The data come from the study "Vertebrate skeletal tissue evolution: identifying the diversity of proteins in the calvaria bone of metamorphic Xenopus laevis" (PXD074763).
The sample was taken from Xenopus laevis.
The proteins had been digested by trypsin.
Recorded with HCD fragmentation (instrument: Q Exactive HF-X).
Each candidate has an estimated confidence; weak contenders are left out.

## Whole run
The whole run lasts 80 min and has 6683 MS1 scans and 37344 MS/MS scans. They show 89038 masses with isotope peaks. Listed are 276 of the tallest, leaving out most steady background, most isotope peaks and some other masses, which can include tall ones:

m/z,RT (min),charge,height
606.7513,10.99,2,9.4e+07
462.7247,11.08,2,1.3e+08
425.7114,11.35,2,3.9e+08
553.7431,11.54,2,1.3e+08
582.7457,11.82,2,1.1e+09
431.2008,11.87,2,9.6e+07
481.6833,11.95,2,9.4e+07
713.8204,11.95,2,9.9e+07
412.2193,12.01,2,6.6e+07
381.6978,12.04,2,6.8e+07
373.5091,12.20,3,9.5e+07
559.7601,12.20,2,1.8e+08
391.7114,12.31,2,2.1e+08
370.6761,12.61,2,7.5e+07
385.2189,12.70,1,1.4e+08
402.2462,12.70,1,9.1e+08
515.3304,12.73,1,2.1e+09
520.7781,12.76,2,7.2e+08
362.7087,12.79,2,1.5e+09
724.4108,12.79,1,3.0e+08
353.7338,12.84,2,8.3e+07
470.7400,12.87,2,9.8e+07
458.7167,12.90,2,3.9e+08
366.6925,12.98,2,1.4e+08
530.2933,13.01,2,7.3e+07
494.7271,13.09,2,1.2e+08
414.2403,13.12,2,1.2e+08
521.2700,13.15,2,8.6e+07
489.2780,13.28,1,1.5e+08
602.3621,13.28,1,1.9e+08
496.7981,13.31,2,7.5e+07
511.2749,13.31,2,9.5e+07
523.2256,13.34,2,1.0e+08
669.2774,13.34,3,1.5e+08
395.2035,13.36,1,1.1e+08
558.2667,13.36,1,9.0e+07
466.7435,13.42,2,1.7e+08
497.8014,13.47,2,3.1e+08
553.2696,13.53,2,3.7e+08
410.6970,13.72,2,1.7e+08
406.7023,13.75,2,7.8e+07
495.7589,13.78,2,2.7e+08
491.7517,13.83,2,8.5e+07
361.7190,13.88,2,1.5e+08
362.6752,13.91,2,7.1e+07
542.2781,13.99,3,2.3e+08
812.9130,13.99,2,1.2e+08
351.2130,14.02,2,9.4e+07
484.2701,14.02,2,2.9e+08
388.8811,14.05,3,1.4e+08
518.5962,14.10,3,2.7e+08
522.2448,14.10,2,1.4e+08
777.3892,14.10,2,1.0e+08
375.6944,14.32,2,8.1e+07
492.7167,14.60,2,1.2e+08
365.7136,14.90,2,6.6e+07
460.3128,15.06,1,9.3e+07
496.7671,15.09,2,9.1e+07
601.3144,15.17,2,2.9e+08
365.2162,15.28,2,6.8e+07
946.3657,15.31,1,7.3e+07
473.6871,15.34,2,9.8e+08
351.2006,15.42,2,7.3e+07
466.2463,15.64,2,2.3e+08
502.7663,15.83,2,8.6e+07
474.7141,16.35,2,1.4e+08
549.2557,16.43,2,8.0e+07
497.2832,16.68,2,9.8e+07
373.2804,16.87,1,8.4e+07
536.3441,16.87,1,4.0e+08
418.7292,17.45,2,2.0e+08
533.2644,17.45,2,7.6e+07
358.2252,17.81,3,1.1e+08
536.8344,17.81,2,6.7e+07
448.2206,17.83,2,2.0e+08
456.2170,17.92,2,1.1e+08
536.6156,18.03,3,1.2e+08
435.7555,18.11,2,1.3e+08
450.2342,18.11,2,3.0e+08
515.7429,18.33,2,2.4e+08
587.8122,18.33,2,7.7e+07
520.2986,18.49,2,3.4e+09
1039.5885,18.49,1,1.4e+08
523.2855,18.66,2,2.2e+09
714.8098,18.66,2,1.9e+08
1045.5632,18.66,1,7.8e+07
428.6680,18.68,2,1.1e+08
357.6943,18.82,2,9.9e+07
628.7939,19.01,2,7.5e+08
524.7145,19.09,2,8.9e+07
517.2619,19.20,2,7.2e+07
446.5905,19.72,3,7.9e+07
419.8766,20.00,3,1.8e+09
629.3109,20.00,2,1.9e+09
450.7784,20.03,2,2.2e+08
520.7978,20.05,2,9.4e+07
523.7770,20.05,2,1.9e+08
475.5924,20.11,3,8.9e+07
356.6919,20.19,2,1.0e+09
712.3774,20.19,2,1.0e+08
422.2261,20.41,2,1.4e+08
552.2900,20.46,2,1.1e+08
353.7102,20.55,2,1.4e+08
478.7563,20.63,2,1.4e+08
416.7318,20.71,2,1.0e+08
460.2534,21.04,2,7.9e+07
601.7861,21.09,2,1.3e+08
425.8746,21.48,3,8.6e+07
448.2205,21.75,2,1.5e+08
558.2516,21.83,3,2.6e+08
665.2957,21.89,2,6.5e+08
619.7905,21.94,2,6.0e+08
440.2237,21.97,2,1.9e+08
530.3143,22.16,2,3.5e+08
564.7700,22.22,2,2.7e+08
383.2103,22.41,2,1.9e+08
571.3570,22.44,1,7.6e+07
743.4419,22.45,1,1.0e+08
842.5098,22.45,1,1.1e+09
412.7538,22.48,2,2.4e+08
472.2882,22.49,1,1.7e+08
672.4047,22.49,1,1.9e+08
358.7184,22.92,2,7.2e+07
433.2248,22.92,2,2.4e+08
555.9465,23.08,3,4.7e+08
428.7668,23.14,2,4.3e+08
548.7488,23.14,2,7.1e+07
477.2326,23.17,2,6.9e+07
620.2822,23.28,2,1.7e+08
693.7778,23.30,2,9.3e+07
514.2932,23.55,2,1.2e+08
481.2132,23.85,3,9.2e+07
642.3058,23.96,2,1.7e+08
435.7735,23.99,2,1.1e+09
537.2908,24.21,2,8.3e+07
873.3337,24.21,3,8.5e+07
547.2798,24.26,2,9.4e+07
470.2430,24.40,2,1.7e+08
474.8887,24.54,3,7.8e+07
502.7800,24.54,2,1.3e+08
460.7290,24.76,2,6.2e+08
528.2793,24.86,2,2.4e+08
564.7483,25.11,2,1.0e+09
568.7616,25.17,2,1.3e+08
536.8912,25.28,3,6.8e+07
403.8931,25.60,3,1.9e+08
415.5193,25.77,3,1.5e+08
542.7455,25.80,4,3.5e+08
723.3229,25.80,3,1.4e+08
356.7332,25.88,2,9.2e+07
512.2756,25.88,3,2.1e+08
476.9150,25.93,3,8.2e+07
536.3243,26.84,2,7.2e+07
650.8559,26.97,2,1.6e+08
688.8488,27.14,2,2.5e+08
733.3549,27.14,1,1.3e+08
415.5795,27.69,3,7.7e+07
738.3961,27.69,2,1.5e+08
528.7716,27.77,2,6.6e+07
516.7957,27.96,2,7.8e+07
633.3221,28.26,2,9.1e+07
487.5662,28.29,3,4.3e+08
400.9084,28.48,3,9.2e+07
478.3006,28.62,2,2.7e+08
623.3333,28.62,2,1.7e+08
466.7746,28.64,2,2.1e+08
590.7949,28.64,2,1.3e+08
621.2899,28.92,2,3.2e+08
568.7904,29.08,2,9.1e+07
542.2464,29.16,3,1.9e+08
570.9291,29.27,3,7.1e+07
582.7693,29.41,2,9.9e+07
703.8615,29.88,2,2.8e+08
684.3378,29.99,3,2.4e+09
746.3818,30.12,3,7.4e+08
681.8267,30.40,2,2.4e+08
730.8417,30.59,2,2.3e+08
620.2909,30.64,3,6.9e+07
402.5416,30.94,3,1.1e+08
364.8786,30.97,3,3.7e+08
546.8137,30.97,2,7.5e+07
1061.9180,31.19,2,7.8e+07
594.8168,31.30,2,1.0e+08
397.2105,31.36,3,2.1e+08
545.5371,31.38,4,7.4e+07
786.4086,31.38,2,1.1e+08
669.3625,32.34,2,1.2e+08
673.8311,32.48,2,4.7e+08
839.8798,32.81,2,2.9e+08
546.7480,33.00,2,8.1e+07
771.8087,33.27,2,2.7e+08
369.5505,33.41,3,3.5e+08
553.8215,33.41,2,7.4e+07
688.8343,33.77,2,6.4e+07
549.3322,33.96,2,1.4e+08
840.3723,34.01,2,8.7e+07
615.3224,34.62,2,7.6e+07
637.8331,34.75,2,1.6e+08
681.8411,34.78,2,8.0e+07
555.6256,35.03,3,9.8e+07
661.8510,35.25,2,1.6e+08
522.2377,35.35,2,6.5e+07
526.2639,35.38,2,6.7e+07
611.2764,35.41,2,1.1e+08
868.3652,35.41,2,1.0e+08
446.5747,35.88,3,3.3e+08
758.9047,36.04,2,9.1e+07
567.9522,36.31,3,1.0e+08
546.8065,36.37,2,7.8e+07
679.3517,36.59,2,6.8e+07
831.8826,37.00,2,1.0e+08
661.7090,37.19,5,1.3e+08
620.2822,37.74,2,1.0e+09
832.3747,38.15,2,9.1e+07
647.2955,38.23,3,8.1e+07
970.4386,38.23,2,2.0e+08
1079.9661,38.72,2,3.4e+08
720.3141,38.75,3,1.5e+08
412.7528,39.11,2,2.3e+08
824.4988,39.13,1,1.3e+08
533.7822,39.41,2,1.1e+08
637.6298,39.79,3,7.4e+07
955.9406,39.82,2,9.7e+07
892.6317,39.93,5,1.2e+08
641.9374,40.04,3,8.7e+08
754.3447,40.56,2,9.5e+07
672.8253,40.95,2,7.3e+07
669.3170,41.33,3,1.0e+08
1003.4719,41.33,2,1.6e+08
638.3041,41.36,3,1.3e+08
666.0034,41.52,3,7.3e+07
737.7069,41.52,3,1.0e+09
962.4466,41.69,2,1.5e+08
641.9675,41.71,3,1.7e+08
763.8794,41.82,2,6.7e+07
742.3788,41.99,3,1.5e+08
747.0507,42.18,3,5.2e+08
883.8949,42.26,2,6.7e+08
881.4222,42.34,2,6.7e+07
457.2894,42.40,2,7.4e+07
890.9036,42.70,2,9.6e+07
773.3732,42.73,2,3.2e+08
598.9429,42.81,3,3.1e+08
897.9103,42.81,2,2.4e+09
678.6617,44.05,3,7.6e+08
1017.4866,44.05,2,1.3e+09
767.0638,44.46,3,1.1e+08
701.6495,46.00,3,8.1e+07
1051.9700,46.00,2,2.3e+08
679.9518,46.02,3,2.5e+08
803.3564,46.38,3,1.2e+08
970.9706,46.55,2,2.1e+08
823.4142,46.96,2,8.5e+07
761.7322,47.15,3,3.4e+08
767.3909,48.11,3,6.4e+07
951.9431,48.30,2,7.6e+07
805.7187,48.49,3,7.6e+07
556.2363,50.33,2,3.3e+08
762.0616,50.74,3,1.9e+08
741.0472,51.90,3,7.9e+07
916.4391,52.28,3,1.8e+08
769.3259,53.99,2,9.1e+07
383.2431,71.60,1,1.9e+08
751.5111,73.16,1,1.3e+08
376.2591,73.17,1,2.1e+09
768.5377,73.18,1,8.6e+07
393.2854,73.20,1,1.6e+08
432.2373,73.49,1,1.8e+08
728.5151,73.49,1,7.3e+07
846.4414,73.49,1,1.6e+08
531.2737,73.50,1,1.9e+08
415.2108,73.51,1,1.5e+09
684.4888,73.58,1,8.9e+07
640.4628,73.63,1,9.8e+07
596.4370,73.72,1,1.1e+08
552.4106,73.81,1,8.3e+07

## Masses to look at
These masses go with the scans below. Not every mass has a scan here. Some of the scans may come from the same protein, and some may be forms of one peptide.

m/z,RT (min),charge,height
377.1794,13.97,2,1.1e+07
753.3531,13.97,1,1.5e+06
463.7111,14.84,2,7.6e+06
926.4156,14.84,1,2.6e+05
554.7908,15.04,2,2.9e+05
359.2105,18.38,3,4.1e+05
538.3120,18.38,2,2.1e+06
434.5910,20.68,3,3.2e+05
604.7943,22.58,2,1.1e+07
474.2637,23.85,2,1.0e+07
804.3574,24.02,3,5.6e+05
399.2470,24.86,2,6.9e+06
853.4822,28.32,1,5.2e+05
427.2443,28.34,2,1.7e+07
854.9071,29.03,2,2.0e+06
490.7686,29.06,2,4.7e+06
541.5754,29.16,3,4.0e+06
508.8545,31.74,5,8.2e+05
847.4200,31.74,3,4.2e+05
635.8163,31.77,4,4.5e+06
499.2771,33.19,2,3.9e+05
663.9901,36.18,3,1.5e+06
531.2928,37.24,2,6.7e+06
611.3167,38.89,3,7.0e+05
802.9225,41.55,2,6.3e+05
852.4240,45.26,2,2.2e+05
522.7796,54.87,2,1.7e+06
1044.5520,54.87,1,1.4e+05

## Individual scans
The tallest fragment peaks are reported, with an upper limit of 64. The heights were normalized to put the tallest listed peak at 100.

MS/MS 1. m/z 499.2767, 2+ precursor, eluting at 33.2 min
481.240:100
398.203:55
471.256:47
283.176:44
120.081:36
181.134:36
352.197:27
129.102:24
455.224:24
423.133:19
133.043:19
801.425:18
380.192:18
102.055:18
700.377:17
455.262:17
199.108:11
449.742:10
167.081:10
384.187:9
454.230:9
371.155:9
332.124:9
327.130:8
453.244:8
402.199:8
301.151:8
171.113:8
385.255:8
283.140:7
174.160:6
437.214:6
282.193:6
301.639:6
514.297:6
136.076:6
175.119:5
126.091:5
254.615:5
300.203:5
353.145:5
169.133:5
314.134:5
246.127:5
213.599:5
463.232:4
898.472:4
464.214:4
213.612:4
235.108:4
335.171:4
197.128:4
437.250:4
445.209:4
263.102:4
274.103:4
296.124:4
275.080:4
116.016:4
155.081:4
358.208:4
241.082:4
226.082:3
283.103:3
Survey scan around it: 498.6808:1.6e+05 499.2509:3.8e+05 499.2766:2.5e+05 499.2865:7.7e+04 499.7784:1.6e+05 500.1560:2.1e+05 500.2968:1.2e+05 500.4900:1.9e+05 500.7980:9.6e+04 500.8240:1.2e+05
Peak assignments: 175.119 (y1 +R), 385.255 (y3 +PL), 514.297 (y4 +E), 700.377 (y5 +W), 801.425 (y6 +T), 898.472 (y7 +P), 449.742 (y7^2+), 197.128 (b2 +VP), 169.133 (a2), 102.055 (imm E)
Matches: {"VPTWEPLR": 0.90}

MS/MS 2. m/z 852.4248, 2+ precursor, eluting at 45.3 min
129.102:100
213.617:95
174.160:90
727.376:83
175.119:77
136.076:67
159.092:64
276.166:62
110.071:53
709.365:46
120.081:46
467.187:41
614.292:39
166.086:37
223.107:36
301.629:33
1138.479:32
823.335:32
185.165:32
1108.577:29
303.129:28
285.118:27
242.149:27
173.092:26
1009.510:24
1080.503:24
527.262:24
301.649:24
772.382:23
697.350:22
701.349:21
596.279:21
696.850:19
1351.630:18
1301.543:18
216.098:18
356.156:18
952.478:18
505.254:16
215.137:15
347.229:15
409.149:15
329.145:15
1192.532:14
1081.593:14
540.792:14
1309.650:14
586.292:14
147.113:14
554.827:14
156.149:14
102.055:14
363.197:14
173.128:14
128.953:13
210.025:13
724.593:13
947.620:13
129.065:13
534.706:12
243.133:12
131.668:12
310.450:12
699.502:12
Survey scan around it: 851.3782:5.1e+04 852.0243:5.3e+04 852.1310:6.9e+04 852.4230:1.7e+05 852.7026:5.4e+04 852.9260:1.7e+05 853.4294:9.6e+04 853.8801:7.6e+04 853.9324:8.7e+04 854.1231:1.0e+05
Peak assignments: 166.086 (y1 +F), 223.107 (y2 +G), 243.133 (b2 +LE), 527.262 (b4 +FH), 614.292 (b5 +S), 727.376 (b6 +L), 952.478 (b8 +PQ), 1009.510 (b9 +G), 505.254 (b9^2+), 1108.577 (b10 +V), 1309.650 (b12 +SN), 709.365 (b6-H2O), 696.850 (b13-H2O^2+), 215.137 (a2), 285.118 (int. SNT-H2O), 303.129 (int. SNT), 102.055 (imm E), 110.071 (imm H), 120.081 (imm F), 697.350 (b13-H2O^2+ 13C)
Matches: {"LEFHSLPQGVSNTAGF": 0.99}

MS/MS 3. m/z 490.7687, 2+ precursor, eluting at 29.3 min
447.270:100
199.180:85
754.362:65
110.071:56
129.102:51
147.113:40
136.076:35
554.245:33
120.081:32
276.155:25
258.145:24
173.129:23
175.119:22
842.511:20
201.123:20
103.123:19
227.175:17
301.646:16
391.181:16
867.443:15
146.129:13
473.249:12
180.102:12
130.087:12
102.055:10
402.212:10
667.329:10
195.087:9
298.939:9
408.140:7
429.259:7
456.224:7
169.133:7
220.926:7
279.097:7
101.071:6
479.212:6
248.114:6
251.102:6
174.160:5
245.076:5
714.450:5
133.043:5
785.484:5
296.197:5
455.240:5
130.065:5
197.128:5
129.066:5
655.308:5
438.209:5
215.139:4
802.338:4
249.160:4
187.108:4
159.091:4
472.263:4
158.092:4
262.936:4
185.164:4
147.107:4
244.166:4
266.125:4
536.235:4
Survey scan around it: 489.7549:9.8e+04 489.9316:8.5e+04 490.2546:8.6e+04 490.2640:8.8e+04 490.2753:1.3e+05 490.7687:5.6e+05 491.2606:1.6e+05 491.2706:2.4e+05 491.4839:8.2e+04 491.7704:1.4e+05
Peak assignments: 147.113 (y1 +K), 276.155 (y2 +E), 391.181 (y3 +D), 554.245 (y4 +Y), 667.329 (y5 +I), 754.362 (y6 +S), 867.443 (y7 +L), 227.175 (b2 +LL), 129.102 (y1-H2O), 130.087 (y1-NH3), 258.145 (y2-H2O), 536.235 (y4-H2O), 296.197 (b3-H2O), 199.180 (a2), 408.140 (int. YDE), 479.212 (int. SIYD), 102.055 (imm E), 136.076 (imm Y)
Matches: {"LLSIYDEK": 0.99}

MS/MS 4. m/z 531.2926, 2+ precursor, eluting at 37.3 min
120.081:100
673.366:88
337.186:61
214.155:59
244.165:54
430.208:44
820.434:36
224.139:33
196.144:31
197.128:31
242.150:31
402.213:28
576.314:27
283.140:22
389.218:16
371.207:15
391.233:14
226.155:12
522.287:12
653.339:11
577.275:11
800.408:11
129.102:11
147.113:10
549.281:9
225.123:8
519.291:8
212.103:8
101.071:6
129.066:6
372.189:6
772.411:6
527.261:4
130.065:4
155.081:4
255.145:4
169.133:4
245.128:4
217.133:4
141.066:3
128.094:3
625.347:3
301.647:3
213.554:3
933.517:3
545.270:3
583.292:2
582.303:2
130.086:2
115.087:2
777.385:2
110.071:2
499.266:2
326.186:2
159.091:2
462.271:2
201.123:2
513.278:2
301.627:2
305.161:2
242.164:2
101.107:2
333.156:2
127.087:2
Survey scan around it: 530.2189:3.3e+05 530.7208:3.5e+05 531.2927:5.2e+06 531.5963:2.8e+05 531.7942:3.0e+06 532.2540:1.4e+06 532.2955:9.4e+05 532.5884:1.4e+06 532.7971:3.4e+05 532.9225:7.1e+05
Peak assignments: 147.113 (y1 +K), 244.165 (y2 +P), 391.233 (y3 +F), 462.271 (y4 +A), 519.291 (y5 +G), 576.314 (y6 +G), 673.366 (y7 +P), 337.186 (y7^2+), 820.434 (y8 +F), 933.517 (y9 +L), 242.150 (b2 +QL), 389.218 (b3 +F), 129.102 (y1-H2O), 130.086 (y1-NH3), 226.155 (y2-H2O), 224.139 (b2-H2O), 225.123 (b2-NH3), 371.207 (b3-H2O), 372.189 (b3-NH3), 582.303 (b6-H2O), 583.292 (b6-NH3), 653.339 (b7-H2O), 800.408 (b8-H2O), 101.071 (a1), 214.155 (a2), 522.287 (parent-H2O^2+), 127.087 (int. PG-CO), 129.066 (int. GA), 155.081 (int. PG), 212.103 (int. PGG), 217.133 (int. FP-CO), 245.128 (int. FP), 283.140 (int. PGGA), 333.156 (int. GGAF), 430.208 (int. PGGAF), 527.261 (int. PGGAFP), 101.107 (imm K), 120.081 (imm F)
Matches: {"QLFPGGAFPK": 0.99}

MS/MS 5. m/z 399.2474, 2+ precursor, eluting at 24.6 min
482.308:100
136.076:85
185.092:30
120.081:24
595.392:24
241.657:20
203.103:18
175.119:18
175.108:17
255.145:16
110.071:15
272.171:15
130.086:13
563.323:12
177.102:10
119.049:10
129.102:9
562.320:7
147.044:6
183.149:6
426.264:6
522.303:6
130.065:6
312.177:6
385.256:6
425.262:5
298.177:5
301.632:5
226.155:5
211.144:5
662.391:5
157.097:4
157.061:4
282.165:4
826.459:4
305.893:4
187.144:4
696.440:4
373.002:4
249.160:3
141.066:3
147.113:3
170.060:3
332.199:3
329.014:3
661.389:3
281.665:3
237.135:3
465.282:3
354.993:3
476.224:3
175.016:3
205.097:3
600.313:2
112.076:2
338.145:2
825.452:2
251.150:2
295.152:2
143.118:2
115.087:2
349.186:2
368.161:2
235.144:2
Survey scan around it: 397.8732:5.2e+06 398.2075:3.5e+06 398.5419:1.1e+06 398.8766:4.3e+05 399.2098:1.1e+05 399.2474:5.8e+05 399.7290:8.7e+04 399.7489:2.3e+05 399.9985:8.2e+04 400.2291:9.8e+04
Peak assignments: 175.119 (y1 +R), 272.171 (y2 +P), 385.256 (y3 +L), 482.308 (y4 +P), 241.657 (y4^2+), 595.392 (y5 +L), 696.440 (y6 +T), 203.103 (b2 +TT), 255.145 (y2-NH3), 465.282 (y4-NH3), 185.092 (b2-H2O), 298.177 (b3-H2O), 175.108 (a2), 183.149 (int. LP-CO), 211.144 (int. LP)
Matches: {"TTLPLPR": 0.99}
Likely co-fragmented peptide: YGFYVHLHR (3+), giving 312.177 (y2), 368.161 (b3), 425.262 (y3), 562.320 (y4), 661.389 (y5)

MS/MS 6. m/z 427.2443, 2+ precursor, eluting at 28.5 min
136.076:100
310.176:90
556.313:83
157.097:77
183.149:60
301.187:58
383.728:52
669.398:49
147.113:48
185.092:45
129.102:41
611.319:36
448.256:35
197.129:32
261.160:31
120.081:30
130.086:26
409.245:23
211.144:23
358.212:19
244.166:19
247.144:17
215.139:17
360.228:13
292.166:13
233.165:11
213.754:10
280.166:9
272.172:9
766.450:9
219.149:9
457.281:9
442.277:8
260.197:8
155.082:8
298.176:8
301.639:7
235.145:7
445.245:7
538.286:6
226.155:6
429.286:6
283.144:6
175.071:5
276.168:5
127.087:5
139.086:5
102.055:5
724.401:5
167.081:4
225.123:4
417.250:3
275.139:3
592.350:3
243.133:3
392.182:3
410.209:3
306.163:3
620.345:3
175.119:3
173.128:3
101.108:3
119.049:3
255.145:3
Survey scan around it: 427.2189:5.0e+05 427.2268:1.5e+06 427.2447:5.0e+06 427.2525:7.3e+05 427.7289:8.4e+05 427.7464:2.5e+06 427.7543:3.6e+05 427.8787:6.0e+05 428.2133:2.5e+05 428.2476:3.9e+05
Peak assignments: 147.113 (y1 +K), 310.176 (y2 +Y), 409.245 (y3 +V), 556.313 (y4 +F), 669.398 (y5 +I), 766.450 (y6 +P), 383.728 (y6^2+), 185.092 (b2 +SP), 298.176 (b3 +I), 445.245 (b4 +F), 129.102 (y1-H2O), 130.086 (y1-NH3), 292.166 (y2-H2O), 167.081 (b2-H2O), 280.166 (b3-H2O), 157.097 (a2), 417.250 (a4), 183.149 (int. PI-CO), 211.144 (int. PI), 219.149 (int. FV-CO), 233.165 (int. IF-CO), 247.144 (int. FV), 261.160 (int. IF), 358.212 (int. PIF), 360.228 (int. IFV), 410.209 (int. FVY), 457.281 (int. PIFV), 620.345 (int. PIFVY), 101.108 (imm K), 120.081 (imm F), 136.076 (imm Y)
Matches: {"SPIFVYK": 0.99}

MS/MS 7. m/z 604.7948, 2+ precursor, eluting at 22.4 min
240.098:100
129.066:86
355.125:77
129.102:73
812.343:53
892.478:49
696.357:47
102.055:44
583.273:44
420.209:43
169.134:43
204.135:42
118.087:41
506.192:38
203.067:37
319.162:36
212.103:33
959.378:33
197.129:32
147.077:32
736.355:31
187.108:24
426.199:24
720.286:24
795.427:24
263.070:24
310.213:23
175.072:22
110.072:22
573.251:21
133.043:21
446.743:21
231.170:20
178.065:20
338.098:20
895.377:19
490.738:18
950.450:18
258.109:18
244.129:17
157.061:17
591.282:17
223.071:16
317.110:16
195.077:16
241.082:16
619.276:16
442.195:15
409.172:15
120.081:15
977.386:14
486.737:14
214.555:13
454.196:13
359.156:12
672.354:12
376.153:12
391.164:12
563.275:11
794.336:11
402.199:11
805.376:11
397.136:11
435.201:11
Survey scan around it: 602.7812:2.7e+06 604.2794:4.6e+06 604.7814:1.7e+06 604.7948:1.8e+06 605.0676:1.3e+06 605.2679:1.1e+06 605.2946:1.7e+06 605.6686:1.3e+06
Peak assignments: 204.135 (y2 +GK), 319.162 (y3 +N[Deamidated]), 420.209 (y4 +T), 583.273 (y5 +Y), 696.357 (y6 +L), 795.427 (y7 +V), 892.478 (y8 +P), 446.743 (y8^2+), 203.067 (b2 +SD), 317.110 (b3 +N), 129.102 (y1-H2O), 187.108 (y2-NH3), 402.199 (y4-H2O), 397.136 (b4-NH3), 175.072 (a2), 310.213 (int. PVL), 426.199 (int. DNPV)
Matches: {"SDNPVLYTN[Deamidated]GK": 0.99}

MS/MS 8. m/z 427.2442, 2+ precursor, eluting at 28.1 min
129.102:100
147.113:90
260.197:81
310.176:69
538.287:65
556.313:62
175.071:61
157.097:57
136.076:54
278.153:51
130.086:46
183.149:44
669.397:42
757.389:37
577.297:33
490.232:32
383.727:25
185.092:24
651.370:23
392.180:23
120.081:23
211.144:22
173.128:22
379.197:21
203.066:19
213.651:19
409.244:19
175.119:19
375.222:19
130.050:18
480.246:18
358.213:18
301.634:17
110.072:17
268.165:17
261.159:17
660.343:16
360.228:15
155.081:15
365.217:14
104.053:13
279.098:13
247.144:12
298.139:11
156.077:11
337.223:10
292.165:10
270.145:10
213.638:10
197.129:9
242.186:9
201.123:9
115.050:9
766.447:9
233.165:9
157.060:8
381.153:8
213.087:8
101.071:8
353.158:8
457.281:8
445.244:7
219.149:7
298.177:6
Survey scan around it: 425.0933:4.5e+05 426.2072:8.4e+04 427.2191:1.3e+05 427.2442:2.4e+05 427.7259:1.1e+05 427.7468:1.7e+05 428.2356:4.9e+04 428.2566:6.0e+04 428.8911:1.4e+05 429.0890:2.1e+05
The same precursor as scan 6 and at about the same time. Shared peaks include that scan's b4, y1, y2, y3, y4, y5, y6 and y6^2+.
Peak assignments: 147.113 (y1 +K), 310.176 (y2 +Y), 409.244 (y3 +V), 556.313 (y4 +F), 669.397 (y5 +I), 766.447 (y6 +P), 383.727 (y6^2+), 185.092 (b2 +SP), 298.177 (b3 +I), 445.244 (b4 +F), 129.102 (y1-H2O), 130.086 (y1-NH3), 292.165 (y2-H2O), 270.145 (y4-NH3^2+), 157.097 (a2), 358.213 (int. PIF), 360.228 (int. IFV), 457.281 (int. PIFV), 120.081 (imm F), 136.076 (imm Y)
Matches: {"SPIFVYK": 0.99}

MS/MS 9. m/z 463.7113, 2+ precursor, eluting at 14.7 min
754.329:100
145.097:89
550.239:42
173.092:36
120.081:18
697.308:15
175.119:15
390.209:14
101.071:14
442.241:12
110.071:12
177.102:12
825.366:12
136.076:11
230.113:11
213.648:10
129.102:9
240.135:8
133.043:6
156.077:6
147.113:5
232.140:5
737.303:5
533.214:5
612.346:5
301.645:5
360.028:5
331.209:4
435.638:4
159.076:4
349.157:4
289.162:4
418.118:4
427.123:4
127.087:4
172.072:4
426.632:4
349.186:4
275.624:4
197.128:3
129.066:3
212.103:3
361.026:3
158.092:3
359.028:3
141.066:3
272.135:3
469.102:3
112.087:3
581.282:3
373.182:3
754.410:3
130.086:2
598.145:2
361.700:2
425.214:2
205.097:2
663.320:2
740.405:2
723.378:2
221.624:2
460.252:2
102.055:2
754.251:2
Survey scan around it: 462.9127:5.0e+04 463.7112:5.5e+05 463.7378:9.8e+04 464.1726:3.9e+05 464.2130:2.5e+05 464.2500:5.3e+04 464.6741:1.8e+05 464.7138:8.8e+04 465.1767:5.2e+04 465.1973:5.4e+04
Peak assignments: 175.119 (y1 +R), 289.162 (y2 +N), 390.209 (y3 +T), 550.239 (y4 +C[Carbamidomethyl]), 275.624 (y4^2+), 697.308 (y5 +F), 349.157 (y5^2+), 754.329 (y6 +G), 825.366 (y7 +A), 173.092 (b2 +TA), 230.113 (b3 +G), 158.092 (y1-NH3), 272.135 (y2-NH3), 373.182 (y3-NH3), 533.214 (y4-NH3), 737.303 (y6-NH3), 212.103 (b3-H2O), 145.097 (a2), 101.071 (int. AG-CO), 129.066 (int. AG), 177.102 (int. GF-CO), 205.097 (int. GF), 112.087 (imm R-NH3), 120.081 (imm F), 133.043 (imm C(cam))
Matches: {"TAGFC[Carbamidomethyl]TNR": 0.99}

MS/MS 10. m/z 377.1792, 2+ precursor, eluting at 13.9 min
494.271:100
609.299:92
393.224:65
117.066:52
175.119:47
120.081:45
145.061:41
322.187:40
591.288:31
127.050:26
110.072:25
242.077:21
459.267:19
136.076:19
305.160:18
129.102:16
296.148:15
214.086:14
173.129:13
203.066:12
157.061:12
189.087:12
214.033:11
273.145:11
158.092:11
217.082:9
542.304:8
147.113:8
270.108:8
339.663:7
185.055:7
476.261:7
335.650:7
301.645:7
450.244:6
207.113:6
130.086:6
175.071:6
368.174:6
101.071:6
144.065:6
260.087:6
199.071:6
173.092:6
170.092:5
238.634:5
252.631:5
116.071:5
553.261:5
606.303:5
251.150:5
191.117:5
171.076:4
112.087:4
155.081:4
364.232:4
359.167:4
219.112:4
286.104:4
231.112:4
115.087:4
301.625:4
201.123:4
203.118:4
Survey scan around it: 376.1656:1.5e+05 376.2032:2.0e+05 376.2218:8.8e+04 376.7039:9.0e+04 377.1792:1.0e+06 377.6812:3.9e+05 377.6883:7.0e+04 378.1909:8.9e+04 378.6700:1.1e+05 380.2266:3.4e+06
Peak assignments: 175.119 (y1 +R), 322.187 (y2 +F), 393.224 (y3 +A), 494.271 (y4 +T), 609.299 (y5 +D), 145.061 (b2 +GS), 260.087 (b3 +D), 158.092 (y1-NH3), 305.160 (y2-NH3), 476.261 (y4-H2O), 238.634 (y4-H2O^2+), 591.288 (y5-H2O), 296.148 (y5-H2O^2+), 339.663 (y6-H2O^2+), 127.050 (b2-H2O), 242.077 (b3-H2O), 117.066 (a2), 368.174 (parent-H2O^2+), 155.081 (int. TA-H2O), 173.092 (int. TA), 175.071 (int. SD-CO), 185.055 (int. SD-H2O), 189.087 (int. DT-CO), 191.117 (int. AF-CO), 199.071 (int. DT-H2O), 203.066 (int. SD), 217.082 (int. DT), 219.112 (int. AF), 112.087 (imm R-NH3), 120.081 (imm F)
Matches: {"GSDTAFR": 0.99}

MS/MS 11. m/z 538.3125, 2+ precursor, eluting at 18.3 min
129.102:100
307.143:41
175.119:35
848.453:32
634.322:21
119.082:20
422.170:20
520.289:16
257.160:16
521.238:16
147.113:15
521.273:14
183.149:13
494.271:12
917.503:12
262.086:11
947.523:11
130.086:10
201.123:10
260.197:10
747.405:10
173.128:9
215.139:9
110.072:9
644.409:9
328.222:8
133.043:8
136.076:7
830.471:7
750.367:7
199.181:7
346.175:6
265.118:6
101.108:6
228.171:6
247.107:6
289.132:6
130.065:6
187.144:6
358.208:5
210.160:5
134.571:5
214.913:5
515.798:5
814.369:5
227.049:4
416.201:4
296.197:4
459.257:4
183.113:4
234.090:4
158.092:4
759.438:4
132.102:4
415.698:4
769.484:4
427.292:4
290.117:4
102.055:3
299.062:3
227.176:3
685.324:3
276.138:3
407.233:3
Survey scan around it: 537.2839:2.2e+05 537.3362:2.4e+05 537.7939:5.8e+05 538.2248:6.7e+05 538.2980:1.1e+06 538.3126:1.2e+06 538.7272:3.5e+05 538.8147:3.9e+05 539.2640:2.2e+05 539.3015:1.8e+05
Peak assignments: 147.113 (y1 +K), 307.143 (y2 +C[Carbamidomethyl]), 422.170 (y3 +D), 521.238 (y4 +V), 634.322 (y5 +I), 747.405 (y6 +I), 848.453 (y7 +T), 947.523 (y8 +V), 228.171 (b2 +KV), 769.484 (b7), 129.102 (y1-H2O), 130.086 (y1-NH3), 289.132 (y2-H2O), 290.117 (y2-NH3), 210.160 (b2-H2O), 101.108 (a1), 328.222 (int. TII), 427.292 (int. VTII), 133.043 (imm C(cam))
Matches: {"KVTIIVDC[Carbamidomethyl]K": 0.99}

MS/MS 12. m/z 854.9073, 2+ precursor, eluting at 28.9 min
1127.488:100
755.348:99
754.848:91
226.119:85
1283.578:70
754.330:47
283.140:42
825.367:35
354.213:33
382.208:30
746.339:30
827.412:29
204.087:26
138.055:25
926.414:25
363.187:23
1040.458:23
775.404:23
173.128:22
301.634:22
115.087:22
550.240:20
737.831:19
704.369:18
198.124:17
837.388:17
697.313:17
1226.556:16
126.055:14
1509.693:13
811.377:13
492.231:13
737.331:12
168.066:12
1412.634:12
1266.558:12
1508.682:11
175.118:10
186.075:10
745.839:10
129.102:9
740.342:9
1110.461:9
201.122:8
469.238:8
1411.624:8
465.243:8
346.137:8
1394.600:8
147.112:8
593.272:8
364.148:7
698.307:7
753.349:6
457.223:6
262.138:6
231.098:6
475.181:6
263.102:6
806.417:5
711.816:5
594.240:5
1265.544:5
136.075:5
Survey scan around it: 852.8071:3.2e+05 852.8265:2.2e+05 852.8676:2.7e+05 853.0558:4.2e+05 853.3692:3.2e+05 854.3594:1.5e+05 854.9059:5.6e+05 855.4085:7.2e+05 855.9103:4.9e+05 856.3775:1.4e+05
Relative to scan 9, this peptide measures about 782.39 Da heavier. Recurring here: that scan's y1, y4, y5, y6 and y7.
Peak assignments: 175.118 (y1 +R), 550.240 (y4 +C[Carbamidomethyl]TN), 697.313 (y5 +F), 754.330 (y6 +G), 825.367 (y7 +A), 926.414 (y8 +T), 1040.458 (y9 +N), 1127.488 (y10 +S), 1226.556 (y11 +V), 1283.578 (y12 +G), 1411.624 (y13 +Q), 1508.682 (y14 +P), 754.848 (y14^2+), 201.122 (b2 +SL), 1110.461 (y10-NH3), 1266.558 (y12-NH3), 1394.600 (y13-NH3), 745.839 (y14-H2O^2+), 746.339 (y14-NH3^2+), 465.243 (b5-H2O), 173.128 (a2), 198.124 (int. PQ-CO), 226.119 (int. PQ), 283.140 (int. PQG), 382.208 (int. PQGV), 469.238 (int. PQGVS), 755.348 (y14^2+ 13C), 1412.634 (y13 13C), 1509.693 (y14 13C)
Matches: {"SLPQGVSNTAGFC[Carbamidomethyl]TNR": 0.99}

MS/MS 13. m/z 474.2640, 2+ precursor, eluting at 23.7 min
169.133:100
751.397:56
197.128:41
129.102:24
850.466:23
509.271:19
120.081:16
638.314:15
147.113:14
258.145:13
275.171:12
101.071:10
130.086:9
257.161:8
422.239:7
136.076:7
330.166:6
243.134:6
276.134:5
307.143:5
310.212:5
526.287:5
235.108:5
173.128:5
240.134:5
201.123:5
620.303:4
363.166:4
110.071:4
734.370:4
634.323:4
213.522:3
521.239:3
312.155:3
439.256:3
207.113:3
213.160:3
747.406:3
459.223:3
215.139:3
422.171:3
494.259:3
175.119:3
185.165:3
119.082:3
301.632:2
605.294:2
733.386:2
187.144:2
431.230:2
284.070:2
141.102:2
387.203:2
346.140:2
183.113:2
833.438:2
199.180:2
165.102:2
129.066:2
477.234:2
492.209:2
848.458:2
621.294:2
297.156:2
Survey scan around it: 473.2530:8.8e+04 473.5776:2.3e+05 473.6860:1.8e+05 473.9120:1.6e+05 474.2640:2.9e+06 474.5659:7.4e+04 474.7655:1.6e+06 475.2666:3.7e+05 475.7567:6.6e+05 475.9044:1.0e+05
Against scan 11, this peptide measures about 128.10 Da lighter. The peaks in common include that scan's y1, y2, y3, y4, y5, y6 and y7.
Peak assignments: 147.113 (y1 +K), 307.143 (y2 +C[Carbamidomethyl]), 422.171 (y3 +D), 521.239 (y4 +V), 634.323 (y5 +I), 747.406 (y6 +I), 848.458 (y7 +T), 201.123 (b2 +VT), 129.102 (y1-H2O), 130.086 (y1-NH3), 183.113 (b2-H2O), 173.128 (a2)
Matches: {"VTIIVDC[Carbamidomethyl]K": 0.90}
Likely co-fragmented peptide: PVLESFQK (2+), giving 197.128 (b2), 275.171 (y2), 310.212 (b3), 422.239 (y3), 439.256 (b4), 509.271 (y4), 526.287 (b5), 638.314 (y5), 751.397 (y6), 850.466 (y7)

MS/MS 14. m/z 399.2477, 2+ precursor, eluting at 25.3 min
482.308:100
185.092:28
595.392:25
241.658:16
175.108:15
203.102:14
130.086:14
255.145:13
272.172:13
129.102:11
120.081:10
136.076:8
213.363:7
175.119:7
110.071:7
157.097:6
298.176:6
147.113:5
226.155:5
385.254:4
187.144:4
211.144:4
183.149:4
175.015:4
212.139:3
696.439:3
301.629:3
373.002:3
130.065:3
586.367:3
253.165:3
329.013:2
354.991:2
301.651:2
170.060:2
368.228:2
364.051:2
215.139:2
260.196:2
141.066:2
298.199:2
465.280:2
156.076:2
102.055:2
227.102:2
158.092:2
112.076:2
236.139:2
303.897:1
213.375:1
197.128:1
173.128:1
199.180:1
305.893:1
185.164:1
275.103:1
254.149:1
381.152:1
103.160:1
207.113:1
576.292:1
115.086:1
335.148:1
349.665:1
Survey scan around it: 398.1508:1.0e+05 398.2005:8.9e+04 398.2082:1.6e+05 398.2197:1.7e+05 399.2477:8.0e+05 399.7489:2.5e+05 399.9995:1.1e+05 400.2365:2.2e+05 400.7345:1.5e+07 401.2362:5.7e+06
The same precursor as scan 5. The peaks in common include that scan's b2, y1, y2, y3, y4, y4^2+, y5 and y6.
Peak assignments: 175.119 (y1 +R), 272.172 (y2 +P), 385.254 (y3 +L), 482.308 (y4 +P), 241.658 (y4^2+), 595.392 (y5 +L), 298.199 (y5^2+), 696.439 (y6 +T), 203.102 (b2 +TT), 158.092 (y1-NH3), 255.145 (y2-NH3), 368.228 (y3-NH3), 465.280 (y4-NH3), 185.092 (b2-H2O), 298.176 (b3-H2O), 175.108 (a2), 183.149 (int. LP-CO), 187.144 (int. TL-CO), 197.128 (int. TL-H2O), 211.144 (int. LP), 215.139 (int. TL)
Matches: {"TTLPLPR": 0.99}

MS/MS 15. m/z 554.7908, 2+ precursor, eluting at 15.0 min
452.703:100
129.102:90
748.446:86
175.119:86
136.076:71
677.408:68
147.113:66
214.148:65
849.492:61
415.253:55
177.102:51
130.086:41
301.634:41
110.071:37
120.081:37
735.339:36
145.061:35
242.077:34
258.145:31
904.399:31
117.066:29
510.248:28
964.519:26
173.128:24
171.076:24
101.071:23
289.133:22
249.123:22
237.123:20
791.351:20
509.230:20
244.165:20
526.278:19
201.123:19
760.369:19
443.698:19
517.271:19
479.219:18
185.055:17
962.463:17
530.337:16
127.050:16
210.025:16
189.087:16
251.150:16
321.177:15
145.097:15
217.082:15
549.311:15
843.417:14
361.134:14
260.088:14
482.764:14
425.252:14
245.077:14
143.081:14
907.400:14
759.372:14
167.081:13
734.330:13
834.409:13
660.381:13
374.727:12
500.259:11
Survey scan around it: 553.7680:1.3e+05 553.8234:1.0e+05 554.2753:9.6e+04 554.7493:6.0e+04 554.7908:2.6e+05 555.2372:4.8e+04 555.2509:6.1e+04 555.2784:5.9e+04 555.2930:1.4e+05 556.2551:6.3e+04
Against scan 10, the neutral mass is about 355.22 Da heavier. Recurring here: that scan's b2 and b3. Moved by the same mass: that scan's y1 to 530.337 (y4 here), y2 to 677.408 (y5 here), y3 to 748.446 (y6 here), y4 to 849.492 (y7 here), y5 to 964.519 (y8 here).
Peak assignments: 147.113 (y1 +K), 530.337 (y4 +RVQ), 677.408 (y5 +F), 748.446 (y6 +A), 374.727 (y6^2+), 849.492 (y7 +T), 425.252 (y7^2+), 964.519 (y8 +D), 482.764 (y8^2+), 526.278 (y9^2+ +S), 145.061 (b2 +GS), 260.088 (b3 +D), 361.134 (b4 +T), 735.339 (b7 +AFR), 834.409 (b8 +V), 962.463 (b9 +Q), 129.102 (y1-H2O), 130.086 (y1-NH3), 258.145 (y2-NH3), 660.381 (y5-NH3), 517.271 (y9-H2O^2+), 127.050 (b2-H2O), 242.077 (b3-H2O), 117.066 (a2), 101.071 (imm Q), 120.081 (imm F)
Matches: {"GSDTAFRVQK": 0.99}

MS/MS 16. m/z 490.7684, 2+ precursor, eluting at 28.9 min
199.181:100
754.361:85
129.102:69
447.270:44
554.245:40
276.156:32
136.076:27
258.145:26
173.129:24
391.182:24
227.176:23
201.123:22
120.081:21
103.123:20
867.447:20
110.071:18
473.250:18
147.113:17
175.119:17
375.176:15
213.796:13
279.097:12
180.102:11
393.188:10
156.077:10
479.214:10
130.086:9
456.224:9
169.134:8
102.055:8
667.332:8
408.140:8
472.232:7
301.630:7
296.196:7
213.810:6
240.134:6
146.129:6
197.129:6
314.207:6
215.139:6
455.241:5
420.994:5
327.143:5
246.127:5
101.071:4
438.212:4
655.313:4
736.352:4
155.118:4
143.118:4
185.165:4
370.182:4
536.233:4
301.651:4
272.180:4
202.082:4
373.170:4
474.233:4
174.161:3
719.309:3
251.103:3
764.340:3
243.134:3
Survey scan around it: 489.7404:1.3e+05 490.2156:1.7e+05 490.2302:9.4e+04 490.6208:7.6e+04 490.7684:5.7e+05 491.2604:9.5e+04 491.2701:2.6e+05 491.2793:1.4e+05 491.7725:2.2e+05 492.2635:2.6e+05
The same precursor as scan 3 and at about the same time. Shared peaks include that scan's b2, y1, y2, y3, y4, y5, y6 and y7.
Peak assignments: 147.113 (y1 +K), 276.156 (y2 +E), 391.182 (y3 +D), 554.245 (y4 +Y), 667.332 (y5 +I), 754.361 (y6 +S), 867.447 (y7 +L), 227.176 (b2 +LL), 314.207 (b3 +S), 129.102 (y1-H2O), 130.086 (y1-NH3), 258.145 (y2-H2O), 373.170 (y3-H2O), 536.233 (y4-H2O), 736.352 (y6-H2O), 296.196 (b3-H2O), 199.181 (a2), 173.129 (int. LS-CO), 201.123 (int. LS), 251.103 (int. YD-CO), 279.097 (int. YD), 408.140 (int. YDE), 479.214 (int. SIYD), 102.055 (imm E), 136.076 (imm Y)
Matches: {"LLSIYDEK": 0.99}

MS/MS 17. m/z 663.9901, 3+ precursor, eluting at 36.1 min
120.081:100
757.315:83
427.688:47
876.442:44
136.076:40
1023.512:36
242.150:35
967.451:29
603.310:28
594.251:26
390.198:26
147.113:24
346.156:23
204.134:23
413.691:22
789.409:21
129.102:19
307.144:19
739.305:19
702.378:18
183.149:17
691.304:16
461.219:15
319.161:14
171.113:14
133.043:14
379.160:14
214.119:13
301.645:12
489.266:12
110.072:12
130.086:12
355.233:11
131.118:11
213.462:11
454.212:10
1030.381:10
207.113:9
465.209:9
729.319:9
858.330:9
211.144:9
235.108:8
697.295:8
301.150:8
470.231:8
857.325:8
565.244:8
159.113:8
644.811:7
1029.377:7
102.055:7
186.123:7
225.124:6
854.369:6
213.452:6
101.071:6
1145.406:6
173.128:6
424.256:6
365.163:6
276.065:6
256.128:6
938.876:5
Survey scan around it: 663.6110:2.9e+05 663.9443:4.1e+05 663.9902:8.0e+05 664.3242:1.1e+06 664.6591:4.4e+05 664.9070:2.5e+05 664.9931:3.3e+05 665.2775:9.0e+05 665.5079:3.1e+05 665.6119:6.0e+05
Peak assignments: 147.113 (y1 +K), 204.134 (y2 +G), 319.161 (y3 +D), 390.198 (y4 +A), 489.266 (y5 +V), 603.310 (y6 +N), 702.378 (y7 +V), 789.409 (y8 +S), 876.442 (y9 +S), 1023.512 (y10 +F), 465.209 (b4), 594.251 (b5 +E), 757.315 (b6 +Y), 379.160 (b6^2+), 854.369 (b7 +P), 427.688 (b7^2+), 967.451 (b8 +I), 129.102 (y1-H2O), 130.086 (y1-NH3), 186.123 (y2-H2O), 301.150 (y3-H2O), 739.305 (b6-H2O), 171.113 (a2), 729.319 (a6), 183.149 (int. PI-CO), 207.113 (int. FS-CO), 211.144 (int. PI), 214.119 (int. VN), 235.108 (int. FS), 102.055 (imm E), 110.072 (imm H), 120.081 (imm F), 136.076 (imm Y)
Matches: {"PTHEEYPIFSSVNVADGK": 0.99}

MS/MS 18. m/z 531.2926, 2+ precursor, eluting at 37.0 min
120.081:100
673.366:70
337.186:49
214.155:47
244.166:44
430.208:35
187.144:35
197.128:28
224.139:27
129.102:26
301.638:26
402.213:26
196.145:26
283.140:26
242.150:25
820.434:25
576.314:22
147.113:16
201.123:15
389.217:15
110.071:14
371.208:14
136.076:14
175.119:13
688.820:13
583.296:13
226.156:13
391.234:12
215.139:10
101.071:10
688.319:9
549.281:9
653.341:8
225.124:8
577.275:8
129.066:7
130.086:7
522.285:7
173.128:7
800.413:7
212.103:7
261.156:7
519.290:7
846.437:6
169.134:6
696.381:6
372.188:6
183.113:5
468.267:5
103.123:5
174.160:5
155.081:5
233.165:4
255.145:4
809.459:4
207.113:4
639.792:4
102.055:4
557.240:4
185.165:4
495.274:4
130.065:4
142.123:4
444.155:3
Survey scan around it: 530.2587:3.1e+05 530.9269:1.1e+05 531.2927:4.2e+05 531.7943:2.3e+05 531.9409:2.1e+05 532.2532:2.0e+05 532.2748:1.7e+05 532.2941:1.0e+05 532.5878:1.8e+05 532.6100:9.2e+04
The same precursor as scan 4 and at about the same time. The peaks in common include scan 4's y1, y2, y3, y5, y6, y7, y7^2+ and y8.
Peak assignments: 147.113 (y1 +K), 244.166 (y2 +P), 391.234 (y3 +F), 519.290 (y5 +GA), 576.314 (y6 +G), 673.366 (y7 +P), 337.186 (y7^2+), 820.434 (y8 +F), 242.150 (b2 +QL), 389.217 (b3 +F), 129.102 (y1-H2O), 130.086 (y1-NH3), 226.156 (y2-H2O), 224.139 (b2-H2O), 225.124 (b2-NH3), 371.208 (b3-H2O), 372.188 (b3-NH3), 653.341 (b7-H2O), 800.413 (b8-H2O), 101.071 (a1), 214.155 (a2), 522.285 (parent-H2O^2+), 129.066 (int. GA), 155.081 (int. PG), 212.103 (int. PGG), 283.140 (int. PGGA), 430.208 (int. PGGAF), 120.081 (imm F)
Matches: {"QLFPGGAFPK": 0.99}

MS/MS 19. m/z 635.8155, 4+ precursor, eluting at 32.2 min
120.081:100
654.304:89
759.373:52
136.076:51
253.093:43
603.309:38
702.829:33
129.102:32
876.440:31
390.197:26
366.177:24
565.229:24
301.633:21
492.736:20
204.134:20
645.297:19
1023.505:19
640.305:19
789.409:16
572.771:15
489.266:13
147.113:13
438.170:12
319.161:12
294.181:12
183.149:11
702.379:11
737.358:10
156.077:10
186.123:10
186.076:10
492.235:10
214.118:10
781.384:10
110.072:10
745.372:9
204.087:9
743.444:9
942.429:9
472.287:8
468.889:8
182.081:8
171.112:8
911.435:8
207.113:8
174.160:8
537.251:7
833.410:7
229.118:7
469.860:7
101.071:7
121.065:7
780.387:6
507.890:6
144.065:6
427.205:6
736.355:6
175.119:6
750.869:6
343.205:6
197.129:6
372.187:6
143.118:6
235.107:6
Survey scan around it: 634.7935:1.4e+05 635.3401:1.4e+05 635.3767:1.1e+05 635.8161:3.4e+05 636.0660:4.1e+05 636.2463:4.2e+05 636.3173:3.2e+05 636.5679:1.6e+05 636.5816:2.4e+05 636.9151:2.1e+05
Relative to scan 17, the neutral mass is about 550.28 Da heavier. Recurring here: scan 17's y3, y4, y5, y6, y7, y8, y9 and y10. Shifted by that mass, divided by the ion's charge: scan 17's b6^2+ to 654.304 (b11^2+ here), b7^2+ to 702.829 (b12^2+ here).
Peak assignments: 147.113 (y1 +K), 204.134 (y2 +G), 319.161 (y3 +D), 390.197 (y4 +A), 489.266 (y5 +V), 603.309 (y6 +N), 702.379 (y7 +V), 789.409 (y8 +S), 876.440 (y9 +S), 1023.505 (y10 +F), 253.093 (b2 +DH), 366.177 (b3 +L), 572.771 (b10^2+), 654.304 (b11^2+ +Y), 702.829 (b12^2+ +P), 468.889 (b12^3+), 759.373 (b13^2+ +I), 129.102 (y1-H2O), 186.123 (y2-H2O), 372.187 (y4-H2O), 645.297 (b11-H2O^2+), 143.118 (int. LG-CO), 171.112 (int. LG), 207.113 (int. FS-CO), 214.118 (int. VN), 235.107 (int. FS), 110.072 (imm H), 120.081 (imm F), 136.076 (imm Y)
Matches: {"DHLGKPTHEEYPIFSSVNVADGK": 0.99}

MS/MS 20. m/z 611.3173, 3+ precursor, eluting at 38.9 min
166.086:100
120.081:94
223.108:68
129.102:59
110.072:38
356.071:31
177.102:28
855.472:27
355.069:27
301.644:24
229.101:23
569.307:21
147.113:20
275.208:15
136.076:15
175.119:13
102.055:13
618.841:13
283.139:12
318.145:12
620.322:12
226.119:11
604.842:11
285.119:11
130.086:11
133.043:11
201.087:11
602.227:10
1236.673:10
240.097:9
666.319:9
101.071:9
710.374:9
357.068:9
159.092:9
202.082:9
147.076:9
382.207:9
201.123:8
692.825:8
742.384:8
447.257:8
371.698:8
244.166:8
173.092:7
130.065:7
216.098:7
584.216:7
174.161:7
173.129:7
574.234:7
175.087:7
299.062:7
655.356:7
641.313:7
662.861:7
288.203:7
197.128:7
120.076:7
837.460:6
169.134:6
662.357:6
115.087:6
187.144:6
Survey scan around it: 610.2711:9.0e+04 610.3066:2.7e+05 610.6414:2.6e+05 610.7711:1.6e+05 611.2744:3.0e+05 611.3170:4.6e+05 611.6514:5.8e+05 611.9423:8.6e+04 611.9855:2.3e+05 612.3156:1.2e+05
Relative to scan 2, this peptide measures about 128.10 Da heavier. The peaks in common include that scan's y1 and y2. Moved by the same mass, divided by the ion's charge: that scan's b4 to 655.356 (b5 here), b5 to 742.384 (b6 here), b6 to 855.472 (b7 here), b9^2+ to 569.307 (b10^2+ here), b10 to 1236.673 (b11 here).
Peak assignments: 166.086 (y1 +F), 223.108 (y2 +G), 655.356 (b5), 742.384 (b6 +S), 371.698 (b6^2+), 855.472 (b7 +L), 569.307 (b10^2+ +PQG), 1236.673 (b11 +V), 618.841 (b11^2+), 662.357 (b12^2+ +S), 837.460 (b7-H2O), 710.374 (b13-H2O^2+), 173.092 (int. TA), 173.129 (int. SL-CO), 201.123 (int. SL), 202.082 (int. SN), 216.098 (int. NT), 226.119 (int. PQ), 283.139 (int. PQG), 382.207 (int. PQGV), 101.071 (imm Q), 102.055 (imm E), 110.072 (imm H), 120.081 (imm F), 662.861 (b12^2+ 13C)
Matches: {"KLEFHSLPQGVSNTAGF": 0.99}

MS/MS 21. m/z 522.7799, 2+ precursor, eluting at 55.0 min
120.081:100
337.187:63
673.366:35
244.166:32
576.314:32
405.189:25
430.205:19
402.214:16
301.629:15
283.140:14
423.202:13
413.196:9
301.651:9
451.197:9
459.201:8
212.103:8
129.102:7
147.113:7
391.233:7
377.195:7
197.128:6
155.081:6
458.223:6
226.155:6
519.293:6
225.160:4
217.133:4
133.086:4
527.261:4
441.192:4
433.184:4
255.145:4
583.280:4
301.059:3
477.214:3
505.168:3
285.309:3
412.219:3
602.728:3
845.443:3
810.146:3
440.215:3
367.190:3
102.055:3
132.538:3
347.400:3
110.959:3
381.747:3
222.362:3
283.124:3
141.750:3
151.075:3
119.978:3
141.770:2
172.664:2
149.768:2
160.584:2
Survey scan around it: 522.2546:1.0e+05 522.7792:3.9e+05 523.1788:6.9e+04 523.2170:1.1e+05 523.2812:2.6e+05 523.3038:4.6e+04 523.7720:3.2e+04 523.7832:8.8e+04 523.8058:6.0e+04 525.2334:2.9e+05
Relative to scan 4, the neutral mass is about 17.03 Da lighter. The peaks in common include that scan's y1, y2, y3, y5, y6, y7 and y7^2+.
Peak assignments: 147.113 (y1 +K), 244.166 (y2 +P), 391.233 (y3 +F), 519.293 (y5 +GA), 576.314 (y6 +G), 673.366 (y7 +P), 337.187 (y7^2+), 129.102 (y1-H2O), 226.155 (y2-H2O), 197.128 (a2), 155.081 (int. PG), 212.103 (int. PGG), 283.140 (int. PGGA), 430.205 (int. PGGAF), 527.261 (int. PGGAFP), 120.081 (imm F)
Matches: {"[Gln->pyro-Glu]-QLFPGGAFPK": 0.99}

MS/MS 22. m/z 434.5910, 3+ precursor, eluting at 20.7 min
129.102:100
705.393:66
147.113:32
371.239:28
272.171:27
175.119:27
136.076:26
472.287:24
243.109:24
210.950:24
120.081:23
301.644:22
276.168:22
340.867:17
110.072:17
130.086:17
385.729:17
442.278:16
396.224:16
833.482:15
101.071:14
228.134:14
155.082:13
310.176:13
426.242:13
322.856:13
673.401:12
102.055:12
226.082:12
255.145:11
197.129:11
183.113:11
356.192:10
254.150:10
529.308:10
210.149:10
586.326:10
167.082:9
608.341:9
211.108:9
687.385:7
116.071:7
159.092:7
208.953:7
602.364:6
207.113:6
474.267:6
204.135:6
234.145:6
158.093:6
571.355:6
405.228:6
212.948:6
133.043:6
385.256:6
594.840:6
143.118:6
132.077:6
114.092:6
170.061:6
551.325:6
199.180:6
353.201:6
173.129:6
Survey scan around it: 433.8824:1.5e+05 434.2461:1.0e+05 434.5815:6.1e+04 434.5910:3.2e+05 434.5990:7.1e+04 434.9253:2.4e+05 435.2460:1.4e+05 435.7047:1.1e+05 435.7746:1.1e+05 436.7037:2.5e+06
Peak assignments: 147.113 (y1 +K), 310.176 (y2 +Y), 608.341 (y5 +GLQ), 705.393 (y6 +P), 353.201 (y6^2+), 833.482 (y7 +K), 594.840 (y10^2+ +NQL), 228.134 (b2 +LN), 356.192 (b3 +Q), 129.102 (y1-H2O), 130.086 (y1-NH3), 529.308 (y9-NH3^2+), 586.326 (y10-NH3^2+), 211.108 (b2-NH3), 396.224 (int. PGLQ), 101.071 (imm Q), 136.076 (imm Y)
Matches: {"LNQLKPGLQYK": 0.99}

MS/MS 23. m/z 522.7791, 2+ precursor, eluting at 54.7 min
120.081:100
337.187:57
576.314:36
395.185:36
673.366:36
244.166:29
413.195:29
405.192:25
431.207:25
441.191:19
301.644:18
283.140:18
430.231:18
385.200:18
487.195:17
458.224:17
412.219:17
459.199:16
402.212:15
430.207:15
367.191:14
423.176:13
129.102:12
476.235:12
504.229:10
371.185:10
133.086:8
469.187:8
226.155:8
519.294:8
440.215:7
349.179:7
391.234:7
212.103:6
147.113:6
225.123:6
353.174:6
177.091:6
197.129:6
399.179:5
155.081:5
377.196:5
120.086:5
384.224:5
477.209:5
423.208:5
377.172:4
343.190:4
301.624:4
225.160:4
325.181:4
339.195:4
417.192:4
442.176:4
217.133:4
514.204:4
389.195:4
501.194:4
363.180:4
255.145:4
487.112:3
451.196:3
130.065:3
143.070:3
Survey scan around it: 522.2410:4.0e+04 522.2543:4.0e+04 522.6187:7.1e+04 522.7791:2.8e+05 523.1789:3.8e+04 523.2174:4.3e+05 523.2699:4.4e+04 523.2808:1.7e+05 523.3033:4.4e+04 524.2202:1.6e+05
The same precursor as scan 21 and at about the same time. The peaks in common include that scan's y1, y2, y3, y5, y6, y7 and y7^2+.
Peak assignments: 147.113 (y1 +K), 244.166 (y2 +P), 391.234 (y3 +F), 519.294 (y5 +GA), 576.314 (y6 +G), 673.366 (y7 +P), 337.187 (y7^2+), 225.123 (b2 +[Gln->pyro-Glu]-QL), 129.102 (y1-H2O), 226.155 (y2-H2O), 402.212 (y8-NH3^2+), 197.129 (a2), 212.103 (int. PGG), 283.140 (int. PGGA), 430.207 (int. PGGAF), 120.081 (imm F)
Matches: {"[Gln->pyro-Glu]-QLFPGGAFPK": 0.99}

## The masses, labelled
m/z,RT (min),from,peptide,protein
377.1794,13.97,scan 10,GSDTAFR,col11a1.L
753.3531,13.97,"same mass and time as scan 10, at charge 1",GSDTAFR,col11a1.L
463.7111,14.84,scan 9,TAGFC[Carbamidomethyl]TNR,col11a1.L
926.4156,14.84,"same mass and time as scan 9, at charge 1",TAGFC[Carbamidomethyl]TNR,col11a1.L
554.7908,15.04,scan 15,GSDTAFRVQK,col11a1.L
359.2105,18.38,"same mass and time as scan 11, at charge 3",KVTIIVDC[Carbamidomethyl]K,col11a1.L
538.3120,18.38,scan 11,KVTIIVDC[Carbamidomethyl]K,col11a1.L
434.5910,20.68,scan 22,LNQLKPGLQYK,ilf3-a (or a close relative)
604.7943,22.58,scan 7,SDNPVLYTN[Deamidated]GK,col11a1.L
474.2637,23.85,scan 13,VTIIVDC[Carbamidomethyl]K,col11a1.L
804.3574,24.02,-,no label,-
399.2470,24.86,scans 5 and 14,TTLPLPR,col11a1.L
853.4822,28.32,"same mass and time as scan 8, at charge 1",SPIFVYK,col11a1.L
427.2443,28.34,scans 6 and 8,SPIFVYK,col11a1.L
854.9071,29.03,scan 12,SLPQGVSNTAGFC[Carbamidomethyl]TNR,col11a1.L
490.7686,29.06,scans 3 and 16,LLSIYDEK,col11a1.L
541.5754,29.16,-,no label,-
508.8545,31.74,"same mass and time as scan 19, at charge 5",DHLGKPTHEEYPIFSSVNVADGK,col11a1.L
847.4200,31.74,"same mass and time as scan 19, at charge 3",DHLGKPTHEEYPIFSSVNVADGK,col11a1.L
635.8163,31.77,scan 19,DHLGKPTHEEYPIFSSVNVADGK,col11a1.L
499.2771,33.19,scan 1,VPTWEPLR,ilf3-a (or a close relative)
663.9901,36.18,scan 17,PTHEEYPIFSSVNVADGK,col11a1.L
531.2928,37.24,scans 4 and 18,QLFPGGAFPK,col11a1.L
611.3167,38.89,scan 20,KLEFHSLPQGVSNTAGF,col11a1.L
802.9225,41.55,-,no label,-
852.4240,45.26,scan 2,LEFHSLPQGVSNTAGF,col11a1.L
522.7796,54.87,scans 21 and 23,[Gln->pyro-Glu]-QLFPGGAFPK,col11a1.L
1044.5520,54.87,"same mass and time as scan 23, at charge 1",[Gln->pyro-Glu]-QLFPGGAFPK,col11a1.L

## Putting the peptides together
- Scans 1 and 22: 2 peptides of Interleukin enhancer-binding factor 3-A (ilf3-a, Q91550). These scans cover residues 240-247 and 410-420 of its 897 residues. Each could also come from a close relative.
- Scans 2, 3, 4, 5, 6, 7, 8, 9, 10, 11, 12, 13, 14, 15, 16, 17, 18, 19, 20, 21 and 23: 15 peptides of Collagen alpha-1(XI) chain isoform X5 (col11a1.L, A0A8J1MXJ6). These scans cover residues 47-67, 72-81, 91-100, 118-125, 137-166, 178-186 and 189-206 of its 1866 residues.